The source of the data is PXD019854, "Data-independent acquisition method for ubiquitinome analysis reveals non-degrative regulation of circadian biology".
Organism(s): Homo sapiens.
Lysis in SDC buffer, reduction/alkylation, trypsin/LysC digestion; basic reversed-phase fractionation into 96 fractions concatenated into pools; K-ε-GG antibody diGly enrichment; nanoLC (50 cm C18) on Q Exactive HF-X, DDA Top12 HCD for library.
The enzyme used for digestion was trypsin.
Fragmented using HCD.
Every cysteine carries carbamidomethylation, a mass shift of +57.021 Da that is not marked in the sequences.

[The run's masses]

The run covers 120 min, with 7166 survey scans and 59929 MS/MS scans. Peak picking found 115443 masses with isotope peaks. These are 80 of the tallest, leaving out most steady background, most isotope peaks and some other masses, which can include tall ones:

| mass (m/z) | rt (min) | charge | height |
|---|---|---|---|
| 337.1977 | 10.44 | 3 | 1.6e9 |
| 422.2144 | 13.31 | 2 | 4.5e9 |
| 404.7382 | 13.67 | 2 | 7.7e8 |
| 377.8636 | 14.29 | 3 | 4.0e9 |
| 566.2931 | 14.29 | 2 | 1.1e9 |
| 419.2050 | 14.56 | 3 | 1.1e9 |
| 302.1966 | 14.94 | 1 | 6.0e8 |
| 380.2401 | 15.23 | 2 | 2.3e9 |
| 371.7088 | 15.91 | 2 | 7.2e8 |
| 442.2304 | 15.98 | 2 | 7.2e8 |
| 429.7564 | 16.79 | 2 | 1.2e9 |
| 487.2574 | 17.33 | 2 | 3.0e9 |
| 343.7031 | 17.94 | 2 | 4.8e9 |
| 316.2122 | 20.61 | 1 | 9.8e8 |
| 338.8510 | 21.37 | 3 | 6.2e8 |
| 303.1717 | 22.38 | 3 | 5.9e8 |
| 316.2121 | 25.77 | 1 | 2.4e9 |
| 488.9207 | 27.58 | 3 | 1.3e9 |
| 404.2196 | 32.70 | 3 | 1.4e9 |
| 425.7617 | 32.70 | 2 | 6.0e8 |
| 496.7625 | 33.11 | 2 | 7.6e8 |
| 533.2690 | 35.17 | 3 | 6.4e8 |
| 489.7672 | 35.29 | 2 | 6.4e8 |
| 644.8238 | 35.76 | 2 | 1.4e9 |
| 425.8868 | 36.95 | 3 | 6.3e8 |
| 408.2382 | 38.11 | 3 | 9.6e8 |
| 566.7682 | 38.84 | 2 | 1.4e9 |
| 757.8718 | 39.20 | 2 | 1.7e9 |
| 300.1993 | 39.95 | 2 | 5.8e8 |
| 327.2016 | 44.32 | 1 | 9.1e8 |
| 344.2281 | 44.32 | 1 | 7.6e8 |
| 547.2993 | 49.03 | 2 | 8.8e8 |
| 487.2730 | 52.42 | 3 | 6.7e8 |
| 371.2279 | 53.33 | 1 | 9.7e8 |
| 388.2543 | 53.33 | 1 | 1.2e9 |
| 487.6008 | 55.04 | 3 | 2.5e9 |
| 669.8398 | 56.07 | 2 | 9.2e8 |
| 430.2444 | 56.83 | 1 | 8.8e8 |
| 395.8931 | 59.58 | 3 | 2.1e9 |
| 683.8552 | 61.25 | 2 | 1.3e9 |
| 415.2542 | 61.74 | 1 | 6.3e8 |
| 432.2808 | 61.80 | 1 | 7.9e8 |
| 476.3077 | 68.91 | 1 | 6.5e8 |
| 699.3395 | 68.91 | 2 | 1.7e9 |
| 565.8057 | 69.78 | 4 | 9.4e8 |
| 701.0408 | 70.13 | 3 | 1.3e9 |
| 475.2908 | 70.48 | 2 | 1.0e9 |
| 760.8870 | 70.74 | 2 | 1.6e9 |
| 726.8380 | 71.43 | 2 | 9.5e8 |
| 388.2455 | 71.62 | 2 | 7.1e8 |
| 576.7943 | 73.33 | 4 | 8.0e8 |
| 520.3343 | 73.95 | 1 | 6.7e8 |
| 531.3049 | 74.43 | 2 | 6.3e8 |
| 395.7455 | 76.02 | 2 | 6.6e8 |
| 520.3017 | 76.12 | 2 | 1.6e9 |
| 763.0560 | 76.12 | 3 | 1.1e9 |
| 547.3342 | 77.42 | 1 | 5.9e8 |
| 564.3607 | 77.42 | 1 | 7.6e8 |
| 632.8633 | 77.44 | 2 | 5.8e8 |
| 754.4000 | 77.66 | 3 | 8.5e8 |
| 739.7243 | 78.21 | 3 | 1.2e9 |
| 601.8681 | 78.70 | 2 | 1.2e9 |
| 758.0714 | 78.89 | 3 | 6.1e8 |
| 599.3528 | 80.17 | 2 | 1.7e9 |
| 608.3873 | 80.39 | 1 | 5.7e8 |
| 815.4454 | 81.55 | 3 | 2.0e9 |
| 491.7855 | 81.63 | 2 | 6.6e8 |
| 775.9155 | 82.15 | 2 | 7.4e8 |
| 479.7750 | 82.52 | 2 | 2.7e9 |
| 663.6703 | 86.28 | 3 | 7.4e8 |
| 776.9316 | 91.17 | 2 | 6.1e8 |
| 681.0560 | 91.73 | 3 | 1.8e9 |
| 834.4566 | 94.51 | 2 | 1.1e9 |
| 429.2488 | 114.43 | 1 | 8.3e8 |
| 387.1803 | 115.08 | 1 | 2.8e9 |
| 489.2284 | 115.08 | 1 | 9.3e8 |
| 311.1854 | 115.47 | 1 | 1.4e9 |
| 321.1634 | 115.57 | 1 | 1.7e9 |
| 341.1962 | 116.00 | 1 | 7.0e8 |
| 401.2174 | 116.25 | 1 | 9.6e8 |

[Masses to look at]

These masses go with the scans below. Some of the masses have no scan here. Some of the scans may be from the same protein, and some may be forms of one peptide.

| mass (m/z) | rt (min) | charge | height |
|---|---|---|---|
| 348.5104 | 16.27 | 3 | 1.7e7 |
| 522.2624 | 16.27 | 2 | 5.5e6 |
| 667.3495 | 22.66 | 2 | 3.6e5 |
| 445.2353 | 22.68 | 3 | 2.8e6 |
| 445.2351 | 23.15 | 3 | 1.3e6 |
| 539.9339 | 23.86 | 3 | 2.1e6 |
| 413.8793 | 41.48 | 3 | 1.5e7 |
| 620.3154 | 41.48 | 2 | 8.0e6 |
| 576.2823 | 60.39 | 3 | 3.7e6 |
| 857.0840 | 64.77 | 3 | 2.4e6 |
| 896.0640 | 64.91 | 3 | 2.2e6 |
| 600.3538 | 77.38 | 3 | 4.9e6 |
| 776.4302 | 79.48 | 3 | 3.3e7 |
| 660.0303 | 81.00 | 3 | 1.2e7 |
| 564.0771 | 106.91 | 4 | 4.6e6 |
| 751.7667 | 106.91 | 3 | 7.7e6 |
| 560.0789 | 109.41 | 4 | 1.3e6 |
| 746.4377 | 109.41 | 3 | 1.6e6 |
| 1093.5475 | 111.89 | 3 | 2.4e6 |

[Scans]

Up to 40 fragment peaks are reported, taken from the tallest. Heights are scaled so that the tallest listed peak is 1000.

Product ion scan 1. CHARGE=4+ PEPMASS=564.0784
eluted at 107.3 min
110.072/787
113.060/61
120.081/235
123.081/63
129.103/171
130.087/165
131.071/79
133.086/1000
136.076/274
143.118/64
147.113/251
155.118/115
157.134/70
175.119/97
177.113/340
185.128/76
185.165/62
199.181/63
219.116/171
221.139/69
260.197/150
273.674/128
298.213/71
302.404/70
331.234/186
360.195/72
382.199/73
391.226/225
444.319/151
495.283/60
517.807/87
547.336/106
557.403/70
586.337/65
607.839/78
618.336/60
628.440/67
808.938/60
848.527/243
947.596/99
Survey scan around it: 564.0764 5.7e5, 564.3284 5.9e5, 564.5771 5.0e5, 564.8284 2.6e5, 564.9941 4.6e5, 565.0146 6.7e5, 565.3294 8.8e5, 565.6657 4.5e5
Fragment ions: H immonium (110.072), F immonium (120.081), y1-H2O (129.103), y1-NH3 (130.087), Y immonium (136.076), y1 (147.113), int(AL-CO) (157.134), int(AL) (185.128), a2 (219.116), y2 (260.197), int(ALL) (298.213), y3 (331.234), b3 (360.195), y4 (444.319), y5 (557.403), b10++ (618.336), y6 (628.440), y8 (848.527), y9 (947.596)
Plausible peptides:
1) M[+15.9949]VLLHVLFEHAVGYALLALK	firm
Protein: Nucleolar protein 56 (NOP56, O00567)

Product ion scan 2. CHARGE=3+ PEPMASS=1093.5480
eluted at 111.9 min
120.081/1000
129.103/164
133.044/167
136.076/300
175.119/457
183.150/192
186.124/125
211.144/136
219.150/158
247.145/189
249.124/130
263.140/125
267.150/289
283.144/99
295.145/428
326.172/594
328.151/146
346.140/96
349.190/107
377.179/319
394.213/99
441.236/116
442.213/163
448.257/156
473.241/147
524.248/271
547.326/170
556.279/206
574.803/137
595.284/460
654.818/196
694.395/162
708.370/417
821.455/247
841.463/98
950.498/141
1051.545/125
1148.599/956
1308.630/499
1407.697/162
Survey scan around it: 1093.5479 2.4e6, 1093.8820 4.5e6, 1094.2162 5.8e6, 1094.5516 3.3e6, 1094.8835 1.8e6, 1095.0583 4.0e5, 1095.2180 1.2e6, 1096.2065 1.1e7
Fragment ions: F immonium (120.081), C(cam) immonium (133.044), Y immonium (136.076), y1 (175.119), int(PL-CO) (183.150), b2 (186.124), int(PL) (211.144), int(VF-CO) (219.150), int(VF) (247.145), int(FT) (249.124), int(YV) (263.140), int(FF-CO) (267.150), int(FF) (295.145), int(PLD) (326.172), int(PTE) (328.151), b3 (349.190), y3 (377.179), int(VFF) (394.213), int(PTEI) (441.236), int(FFF) (442.213), b4 (448.257), int(PLDF) (473.241), y4 (524.248), b5 (547.326), y10++ (574.803), y5 (595.284), y11++ (654.818), b6 (694.395), y6 (708.370), y7 (821.455), b7 (841.463), y8 (950.498), y9 (1051.545), y10 (1148.599), y11 (1308.630), y12 (1407.697)
Plausible peptides:
1) GKYVVFFFYPLDFTFVCPTEIIAFSDR	firm
Protein: Peroxiredoxin-1 (PRDX1, Q06830)

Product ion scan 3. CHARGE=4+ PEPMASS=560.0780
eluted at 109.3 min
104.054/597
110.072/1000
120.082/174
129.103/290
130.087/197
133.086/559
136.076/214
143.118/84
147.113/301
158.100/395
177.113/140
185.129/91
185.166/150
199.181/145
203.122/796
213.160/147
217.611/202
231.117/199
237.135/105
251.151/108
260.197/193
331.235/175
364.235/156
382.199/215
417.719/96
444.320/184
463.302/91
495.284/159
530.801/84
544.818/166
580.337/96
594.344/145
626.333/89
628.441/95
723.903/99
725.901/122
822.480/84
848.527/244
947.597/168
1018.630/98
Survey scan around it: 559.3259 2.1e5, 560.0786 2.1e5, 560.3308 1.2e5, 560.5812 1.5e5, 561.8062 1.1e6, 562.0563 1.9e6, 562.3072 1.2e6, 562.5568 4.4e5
Against scan 1, this peptide measures about 16.00 Da lighter. Recurring here: scan 1's y1, y2, y3, y4, y6, y8 and y9.
Fragment ions: M immonium (104.054), H immonium (110.072), F immonium (120.082), y1-H2O (129.103), y1-NH3 (130.087), Y immonium (136.076), y1 (147.113), int(AL) (185.129), int(VL-CO) (185.166), a2 (203.122), int(VL) (213.160), b2 (231.117), int(HV) (237.135), int(LH) (251.151), y2 (260.197), y3 (331.235), int(LLH) (364.235), y4 (444.320), int(VLLH) (463.302), b5 (594.344), y6 (628.441), b13++ (723.903), y15++ (822.480), y8 (848.527), y9 (947.597), y10 (1018.630)
Plausible peptides:
1) MVLLHVLFEHAVGYALLALK	firm
Protein: Nucleolar protein 56 (NOP56, O00567)

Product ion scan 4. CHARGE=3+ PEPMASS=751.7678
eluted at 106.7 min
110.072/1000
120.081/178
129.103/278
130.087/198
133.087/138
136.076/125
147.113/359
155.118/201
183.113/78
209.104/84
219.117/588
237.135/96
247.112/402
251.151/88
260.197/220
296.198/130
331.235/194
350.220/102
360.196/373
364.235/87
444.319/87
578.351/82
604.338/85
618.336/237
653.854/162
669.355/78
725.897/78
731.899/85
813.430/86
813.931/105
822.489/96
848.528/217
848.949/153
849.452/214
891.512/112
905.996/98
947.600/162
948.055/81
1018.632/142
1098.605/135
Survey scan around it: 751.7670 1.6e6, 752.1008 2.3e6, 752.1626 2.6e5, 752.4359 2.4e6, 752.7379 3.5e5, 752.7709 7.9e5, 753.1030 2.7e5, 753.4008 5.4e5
Same neutral mass as scan 1, at another charge. Recurring here: that scan's b3, b10++, y1, y2, y3, y4, y8 and y9.
Fragment ions: H immonium (110.072), F immonium (120.081), y1-H2O (129.103), y1-NH3 (130.087), Y immonium (136.076), y1 (147.113), b2-CH4SO (183.113), int(HA) (209.104), a2 (219.117), int(HV) (237.135), b2 (247.112), int(LH) (251.151), y2 (260.197), b3-CH4SO (296.198), y3 (331.235), int(LHV) (350.220), b3 (360.196), int(LLH) (364.235), y4 (444.319), y11++ (578.351), b10++ (618.336), b11++ (653.854), b13++ (731.899), b14++ (813.430), b14++ M+1 (813.931), b7 (822.489), y8 (848.528), b15++ (848.949), b15++ M+1 (849.452), y9 (947.600), y10 (1018.632), b9 (1098.605)
Plausible peptides:
1) M[+15.9949]VLLHVLFEHAVGYALLALK	firm
Protein: Nucleolar protein 56 (NOP56, O00567)

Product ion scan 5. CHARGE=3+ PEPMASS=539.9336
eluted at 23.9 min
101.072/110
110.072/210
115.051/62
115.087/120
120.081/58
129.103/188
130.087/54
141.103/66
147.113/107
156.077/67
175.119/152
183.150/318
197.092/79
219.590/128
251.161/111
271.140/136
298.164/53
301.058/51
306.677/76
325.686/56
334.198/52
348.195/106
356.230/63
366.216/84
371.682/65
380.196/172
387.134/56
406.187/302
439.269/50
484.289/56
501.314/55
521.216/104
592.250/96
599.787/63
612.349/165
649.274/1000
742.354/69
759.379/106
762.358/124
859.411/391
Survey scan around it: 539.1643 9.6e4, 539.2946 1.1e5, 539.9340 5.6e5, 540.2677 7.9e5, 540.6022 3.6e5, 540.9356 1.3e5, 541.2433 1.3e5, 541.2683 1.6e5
Fragment ions: Q immonium (101.072), y1 (175.119), b4-NH3++ (298.164), b4++ (306.677), b2 (356.230), b5-NH3++ (371.682), b5++ (380.196), y3 (406.187), b3 (484.289), y4 (521.216), y5 (592.250), b4 (612.349), y6 (649.274), b5-NH3 (742.354), b5 (759.379), y7 (762.358), y8 (859.411)
Plausible peptides:
1) LK[+114.0429]QQM[+15.9949]PLGADCAR	firm
Protein: Max dimerization protein 3 (MXD3, Q9BW11)

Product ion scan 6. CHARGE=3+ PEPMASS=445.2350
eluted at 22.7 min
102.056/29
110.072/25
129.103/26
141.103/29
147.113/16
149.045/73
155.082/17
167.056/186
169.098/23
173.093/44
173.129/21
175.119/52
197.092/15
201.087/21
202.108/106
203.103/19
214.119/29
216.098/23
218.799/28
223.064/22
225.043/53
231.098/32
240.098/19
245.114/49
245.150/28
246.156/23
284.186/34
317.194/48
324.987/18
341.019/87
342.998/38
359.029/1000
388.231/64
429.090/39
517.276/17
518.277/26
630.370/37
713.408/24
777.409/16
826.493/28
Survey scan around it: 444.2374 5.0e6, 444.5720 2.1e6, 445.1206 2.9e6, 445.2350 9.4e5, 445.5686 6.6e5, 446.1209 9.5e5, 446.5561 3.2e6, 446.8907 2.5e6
Fragment ions: E immonium (102.056), y1 (175.119), b2-NH3 (197.092), b2 (214.119), y2 (246.156), y3 (317.194), y4 (388.231), y5 (630.370), y6-CH4SO (713.408), y6 (777.409), y7-CH4SO (826.493)
Plausible peptides:
1) VNTELM[+15.9949]K[+114.0429]AAAR	good
Protein: Tripeptidyl-peptidase 1 (TPP1, O14773)

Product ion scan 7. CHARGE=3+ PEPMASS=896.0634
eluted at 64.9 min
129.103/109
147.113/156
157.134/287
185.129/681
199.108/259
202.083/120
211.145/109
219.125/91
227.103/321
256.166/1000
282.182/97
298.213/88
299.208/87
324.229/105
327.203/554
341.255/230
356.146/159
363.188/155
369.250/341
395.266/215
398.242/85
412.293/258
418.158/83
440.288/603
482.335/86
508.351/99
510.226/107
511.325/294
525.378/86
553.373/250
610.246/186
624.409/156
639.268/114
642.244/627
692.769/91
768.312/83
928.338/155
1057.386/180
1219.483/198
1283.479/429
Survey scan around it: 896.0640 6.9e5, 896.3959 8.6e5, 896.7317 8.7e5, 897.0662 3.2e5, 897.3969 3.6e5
Fragment ions: y1-H2O (129.103), y1 (147.113), a2 (157.134), b2 (185.129), int(TP) (199.108), int(NS) (202.083), int(PE) (227.103), b3 (256.166), int(LAL) (298.213), int(AALA) (327.203), a4 (341.255), int(PEE) (356.146), y3 (363.188), b4 (369.250), a5 (412.293), int(SSEN) (418.158), b5 (440.288), y4 (510.226), a6 (525.378), b6 (553.373), y10-CH4SO++ (610.246), b7 (624.409), y5 (639.268), y10++ (642.244), y11++ (692.769), y6 (768.312), y7 (928.338), y8 (1057.386), y10-CH4SO (1219.483), y10 (1283.479)
Plausible peptides:
1) LAALALASSENSSSTPEECEEM[+15.9949]SEK	firm
Protein: Nucleolar protein 56 (NOP56, O00567)

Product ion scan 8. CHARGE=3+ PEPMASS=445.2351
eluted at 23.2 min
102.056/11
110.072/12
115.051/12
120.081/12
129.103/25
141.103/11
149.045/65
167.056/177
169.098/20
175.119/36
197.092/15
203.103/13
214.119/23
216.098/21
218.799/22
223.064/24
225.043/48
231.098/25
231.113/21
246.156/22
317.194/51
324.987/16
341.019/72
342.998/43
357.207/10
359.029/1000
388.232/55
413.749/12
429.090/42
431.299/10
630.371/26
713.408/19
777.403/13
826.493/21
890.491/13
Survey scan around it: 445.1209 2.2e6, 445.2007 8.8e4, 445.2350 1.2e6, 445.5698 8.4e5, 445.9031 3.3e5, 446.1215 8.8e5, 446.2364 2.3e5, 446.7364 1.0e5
The same precursor as scan 6. The peaks in common include that scan's b2, y1, y2, y3, y4, y5 and y6.
Fragment ions: E immonium (102.056), y1 (175.119), b2-NH3 (197.092), b2 (214.119), y2 (246.156), y3 (317.194), y4 (388.232), y5 (630.371), y6-CH4SO (713.408), y6 (777.403), y7-CH4SO (826.493), y7 (890.491)
Plausible peptides:
1) VNTELM[+15.9949]K[+114.0429]AAAR	good
Protein: Tripeptidyl-peptidase 1 (TPP1, O14773)

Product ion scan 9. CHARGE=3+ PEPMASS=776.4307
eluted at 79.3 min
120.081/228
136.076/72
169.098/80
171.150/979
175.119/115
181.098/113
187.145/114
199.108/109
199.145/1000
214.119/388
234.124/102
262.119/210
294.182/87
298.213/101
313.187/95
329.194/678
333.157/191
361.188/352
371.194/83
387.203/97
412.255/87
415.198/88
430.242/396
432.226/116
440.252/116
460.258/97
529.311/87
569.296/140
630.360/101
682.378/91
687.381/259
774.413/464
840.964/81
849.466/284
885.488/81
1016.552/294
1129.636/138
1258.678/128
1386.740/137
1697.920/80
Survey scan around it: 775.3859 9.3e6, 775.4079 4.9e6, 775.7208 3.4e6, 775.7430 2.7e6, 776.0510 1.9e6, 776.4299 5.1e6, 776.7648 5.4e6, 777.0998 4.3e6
Fragment ions: F immonium (120.081), int(AP) (169.098), a2 (171.150), y1 (175.119), int(PT-H2O) (181.098), int(PT) (199.108), b2 (199.145), int(VN) (214.119), int(NF-CO) (234.124), int(NF) (262.119), b3 (298.213), int(VVN) (313.187), y3 (329.194), int(NFA) (333.157), int(VNF) (361.188), int(IQE) (371.194), b4 (412.255), y4 (430.242), int(VNFA) (432.226), int(PTIQ) (440.252), int(VVNF) (460.258), y5 (529.311), int(PTIQE) (569.296), b6 (630.360), int(PTIQEI) (682.378), y7 (687.381), y8 (774.413), b15++ (849.466), y9 (1016.552), y10 (1129.636), y11 (1258.678), y12 (1386.740), b15 (1697.920)
Plausible peptides:
1) VVVNFAPTIQEIK[+114.0429]SGTVTPGR	firm
Protein: Neuronal growth regulator 1 (NEGR1, Q7Z3B1)

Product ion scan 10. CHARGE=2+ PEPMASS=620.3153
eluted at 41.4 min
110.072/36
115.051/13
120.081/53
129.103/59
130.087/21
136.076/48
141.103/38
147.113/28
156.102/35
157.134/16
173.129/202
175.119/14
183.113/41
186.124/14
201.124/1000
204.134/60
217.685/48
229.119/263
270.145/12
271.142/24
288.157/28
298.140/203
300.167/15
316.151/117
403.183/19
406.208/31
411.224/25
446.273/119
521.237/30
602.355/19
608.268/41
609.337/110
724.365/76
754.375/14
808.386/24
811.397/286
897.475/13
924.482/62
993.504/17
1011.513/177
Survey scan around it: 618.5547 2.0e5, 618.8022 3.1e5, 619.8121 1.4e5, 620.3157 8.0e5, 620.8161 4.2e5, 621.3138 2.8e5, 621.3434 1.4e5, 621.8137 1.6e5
Fragment ions: y1-H2O (129.103), y1-NH3 (130.087), Y immonium (136.076), y1 (147.113), y2-H2O (186.124), a2 (201.124), y2 (204.134), b2 (229.119), a3 (288.157), b3-H2O (298.140), int(K[+114.0429]G) (300.167), b3 (316.151), int(SLSD) (403.183), int(YK[+114.0429]) (406.208), b4-H2O (411.224), y3 (446.273), int(DYK[+114.0429]) (521.237), int(SDYK[+114.0429]) (608.268), y4 (609.337), y5 (724.365), y6 (811.397), y7 (924.482), y8-H2O (993.504), y8 (1011.513)
Plausible peptides:
1) DISLSDYK[+114.0429]GK	firm
Protein: Peroxiredoxin-1 (PRDX1, Q06830)

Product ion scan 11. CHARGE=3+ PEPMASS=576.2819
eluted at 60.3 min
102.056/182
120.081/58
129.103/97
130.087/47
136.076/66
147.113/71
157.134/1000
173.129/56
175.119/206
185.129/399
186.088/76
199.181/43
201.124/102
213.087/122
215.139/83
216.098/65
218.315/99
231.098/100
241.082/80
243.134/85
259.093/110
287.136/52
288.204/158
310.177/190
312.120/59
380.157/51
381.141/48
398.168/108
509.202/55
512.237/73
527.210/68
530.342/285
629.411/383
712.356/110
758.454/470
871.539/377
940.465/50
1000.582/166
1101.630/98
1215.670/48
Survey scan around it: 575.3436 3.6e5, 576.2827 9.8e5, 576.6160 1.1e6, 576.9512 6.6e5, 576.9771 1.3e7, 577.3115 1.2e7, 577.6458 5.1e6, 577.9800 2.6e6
Fragment ions: F immonium (120.081), y1-H2O (129.103), y1-NH3 (130.087), Y immonium (136.076), y1 (147.113), b2 (213.087), y2 (310.177), b4-H2O (380.157), b4-NH3 (381.141), b4 (398.168), y4 (512.237), y6 (712.356), y8 (940.465)
Plausible peptides:
1) PDGQFK[+114.0429]DISLSDYK	firm
Protein: Peroxiredoxin-1 (PRDX1, Q06830)

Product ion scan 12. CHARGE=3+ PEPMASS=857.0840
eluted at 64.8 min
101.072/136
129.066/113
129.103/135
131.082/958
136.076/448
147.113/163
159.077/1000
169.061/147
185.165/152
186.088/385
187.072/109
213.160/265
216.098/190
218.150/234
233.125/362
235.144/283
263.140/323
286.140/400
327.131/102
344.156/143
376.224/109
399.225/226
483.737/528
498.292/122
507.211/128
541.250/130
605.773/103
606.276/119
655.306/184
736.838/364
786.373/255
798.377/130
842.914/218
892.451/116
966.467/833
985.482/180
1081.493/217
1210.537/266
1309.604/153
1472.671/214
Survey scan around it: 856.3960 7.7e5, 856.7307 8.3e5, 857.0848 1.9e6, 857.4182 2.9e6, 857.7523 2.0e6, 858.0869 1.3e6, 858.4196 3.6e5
Fragment ions: none
Plausible peptides: not identified

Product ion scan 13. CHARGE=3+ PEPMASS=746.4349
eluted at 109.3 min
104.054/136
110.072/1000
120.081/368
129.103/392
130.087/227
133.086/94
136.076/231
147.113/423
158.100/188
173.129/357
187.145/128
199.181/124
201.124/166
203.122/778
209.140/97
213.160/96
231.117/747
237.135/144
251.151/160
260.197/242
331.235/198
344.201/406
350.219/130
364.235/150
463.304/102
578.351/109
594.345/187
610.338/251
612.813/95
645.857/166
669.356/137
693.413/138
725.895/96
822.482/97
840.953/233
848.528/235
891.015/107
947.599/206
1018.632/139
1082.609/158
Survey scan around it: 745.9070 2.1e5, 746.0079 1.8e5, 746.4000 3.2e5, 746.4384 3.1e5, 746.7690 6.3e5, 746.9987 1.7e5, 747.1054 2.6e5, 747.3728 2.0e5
The same neutral mass as scan 3, in a different charge state and at about the same time. The peaks in common include scan 3's b5, y1, y2, y3, y8, y9, y10 and y15++.
Fragment ions: M immonium (104.054), H immonium (110.072), F immonium (120.081), y1-H2O (129.103), y1-NH3 (130.087), Y immonium (136.076), y1 (147.113), a2 (203.122), int(HV-CO) (209.140), int(VL) (213.160), b2 (231.117), int(HV) (237.135), int(LH) (251.151), y2 (260.197), y3 (331.235), b3 (344.201), int(LHV) (350.219), int(LLH) (364.235), int(VLLH) (463.304), y11++ (578.351), b5 (594.345), b10++ (610.338), b11++ (645.857), b6 (693.413), y15++ (822.482), b15++ (840.953), y8 (848.528), y16++ (891.015), y9 (947.599), y10 (1018.632), b9 (1082.609)
Plausible peptides:
1) MVLLHVLFEHAVGYALLALK	firm
Protein: Nucleolar protein 56 (NOP56, O00567)

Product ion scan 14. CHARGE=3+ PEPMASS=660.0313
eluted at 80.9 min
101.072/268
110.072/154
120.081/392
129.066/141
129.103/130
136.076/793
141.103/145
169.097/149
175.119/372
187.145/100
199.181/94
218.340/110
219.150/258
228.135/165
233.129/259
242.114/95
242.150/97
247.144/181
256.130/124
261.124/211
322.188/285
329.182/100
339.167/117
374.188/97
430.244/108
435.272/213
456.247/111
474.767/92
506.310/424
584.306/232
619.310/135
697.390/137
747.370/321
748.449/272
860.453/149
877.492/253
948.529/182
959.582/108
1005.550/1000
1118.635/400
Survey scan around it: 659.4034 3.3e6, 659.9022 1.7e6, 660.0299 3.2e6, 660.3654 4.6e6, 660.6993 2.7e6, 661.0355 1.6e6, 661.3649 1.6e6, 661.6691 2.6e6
Fragment ions: Q immonium (101.072), F immonium (120.081), int(GA) (129.066), Y immonium (136.076), int(PA-CO) (141.103), int(PA) (169.097), y1 (175.119), int(VQ) (228.135), a2 (233.129), int(QI) (242.150), int(PAS) (256.130), b2 (261.124), y2 (322.188), int(TVQ) (329.182), y6-H2O++ (430.244), y3 (435.272), int(PASTV) (456.247), y7++ (474.767), y4 (506.310), int(PASTVQ) (584.306), b6 (619.310), b7 (747.370), y5 (748.449), b8 (860.453), y6 (877.492), y7 (948.529), y8 (1005.550), y9 (1118.635)
Plausible peptides:
1) YPASTVQILGAEK[+114.0429]ALFR	firm
Protein: Nucleolar protein 56 (NOP56, O00567)

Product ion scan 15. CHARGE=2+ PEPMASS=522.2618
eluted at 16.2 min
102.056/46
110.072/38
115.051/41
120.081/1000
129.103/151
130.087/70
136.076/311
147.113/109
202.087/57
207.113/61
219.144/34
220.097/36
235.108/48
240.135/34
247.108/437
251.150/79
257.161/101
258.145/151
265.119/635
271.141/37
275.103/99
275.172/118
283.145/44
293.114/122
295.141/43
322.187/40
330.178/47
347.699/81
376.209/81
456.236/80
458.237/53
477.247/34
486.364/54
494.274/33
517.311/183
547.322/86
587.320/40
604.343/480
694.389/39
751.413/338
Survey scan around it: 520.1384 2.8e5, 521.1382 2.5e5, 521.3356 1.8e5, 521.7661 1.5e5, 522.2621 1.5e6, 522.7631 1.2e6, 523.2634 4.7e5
Fragment ions: a1 (102.056), F immonium (120.081), y1-H2O (129.103), y1-NH3 (130.087), Y immonium (136.076), y1 (147.113), int(FS-CO) (207.113), int(FS) (235.108), y2-H2O (257.161), y2-NH3 (258.145), a2 (265.119), b2-H2O (275.103), y2 (275.172), b2 (293.114), int(SK[+114.0429]) (330.178), y5++ (376.209), int(SK[+114.0429]Q) (458.237), int(FSK[+114.0429]) (477.247), y3 (517.311), y4-NH3 (587.320), y4 (604.343), y5 (751.413)
Plausible peptides:
1) EYFSK[+114.0429]QK	firm
Protein: Peroxiredoxin-1 (PRDX1, Q06830)

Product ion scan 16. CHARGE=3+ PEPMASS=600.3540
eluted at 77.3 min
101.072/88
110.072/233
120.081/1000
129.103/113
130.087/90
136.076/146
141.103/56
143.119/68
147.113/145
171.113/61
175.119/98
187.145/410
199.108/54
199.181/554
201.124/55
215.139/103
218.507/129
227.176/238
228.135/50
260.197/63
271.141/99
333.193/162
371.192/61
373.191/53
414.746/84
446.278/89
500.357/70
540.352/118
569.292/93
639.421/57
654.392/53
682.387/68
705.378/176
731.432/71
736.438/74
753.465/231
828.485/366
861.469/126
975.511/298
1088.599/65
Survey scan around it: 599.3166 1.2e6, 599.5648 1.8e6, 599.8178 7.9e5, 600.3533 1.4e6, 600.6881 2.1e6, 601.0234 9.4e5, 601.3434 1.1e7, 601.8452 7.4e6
Fragment ions: Q immonium (101.072), F immonium (120.081), y1-H2O (129.103), y1-NH3 (130.087), y1 (147.113), y2 (260.197), int(IQE) (371.192), y7++ (414.746), b4 (540.352), int(PTIQE) (569.292), b5 (639.421), y6 (731.432), b6-NH3 (736.438), b6 (753.465), y7 (828.485)
Plausible peptides:
1) VK[+114.0429]VVVNFAPTIQEIK	firm
Protein: Neuronal growth regulator 1 (NEGR1, Q7Z3B1)

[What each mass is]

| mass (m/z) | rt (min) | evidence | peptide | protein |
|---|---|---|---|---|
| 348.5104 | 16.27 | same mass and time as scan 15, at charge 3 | EYFSK[+114.0429]QK | PRDX1 |
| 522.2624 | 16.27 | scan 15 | EYFSK[+114.0429]QK | PRDX1 |
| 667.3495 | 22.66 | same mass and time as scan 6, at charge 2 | VNTELM[+15.9949]K[+114.0429]AAAR | TPP1 |
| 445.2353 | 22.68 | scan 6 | VNTELM[+15.9949]K[+114.0429]AAAR | TPP1 |
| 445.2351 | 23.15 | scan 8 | VNTELM[+15.9949]K[+114.0429]AAAR | TPP1 |
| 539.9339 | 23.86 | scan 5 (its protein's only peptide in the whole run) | LK[+114.0429]QQM[+15.9949]PLGADCAR | MXD3 (rests on one peptide) |
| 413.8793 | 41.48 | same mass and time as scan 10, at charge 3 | DISLSDYK[+114.0429]GK | PRDX1 |
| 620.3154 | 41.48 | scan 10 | DISLSDYK[+114.0429]GK | PRDX1 |
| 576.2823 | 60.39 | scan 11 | PDGQFK[+114.0429]DISLSDYK | PRDX1 |
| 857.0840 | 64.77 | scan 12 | unknown | - |
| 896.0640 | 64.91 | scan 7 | LAALALASSENSSSTPEECEEM[+15.9949]SEK | NOP56 |
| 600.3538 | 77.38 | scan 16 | VK[+114.0429]VVVNFAPTIQEIK | NEGR1 |
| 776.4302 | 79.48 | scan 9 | VVVNFAPTIQEIK[+114.0429]SGTVTPGR | NEGR1 |
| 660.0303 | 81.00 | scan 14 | YPASTVQILGAEK[+114.0429]ALFR | NOP56 |
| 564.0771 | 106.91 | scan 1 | M[+15.9949]VLLHVLFEHAVGYALLALK | NOP56 |
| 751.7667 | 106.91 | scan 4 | M[+15.9949]VLLHVLFEHAVGYALLALK | NOP56 |
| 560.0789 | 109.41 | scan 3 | MVLLHVLFEHAVGYALLALK | NOP56 |
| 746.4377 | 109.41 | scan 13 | MVLLHVLFEHAVGYALLALK | NOP56 |
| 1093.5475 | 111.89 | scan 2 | GKYVVFFFYPLDFTFVCPTEIIAFSDR | PRDX1 |

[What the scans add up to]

- Scans 1, 3, 4, 7, 13 and 14: 3 peptides of Nucleolar protein 56 (NOP56, O00567). These scans cover residues 1-20, 321-337 and 454-478 of its 594 residues.
- Scans 2, 10, 11 and 15: 4 peptides of Peroxiredoxin-1 (PRDX1, Q06830). These scans cover residues 22-62 and 193-199 of its 199 residues.
- Scans 9 and 16: 2 peptides of Neuronal growth regulator 1 (NEGR1, Q7Z3B1). These scans cover residues 217-239 of its 354 residues.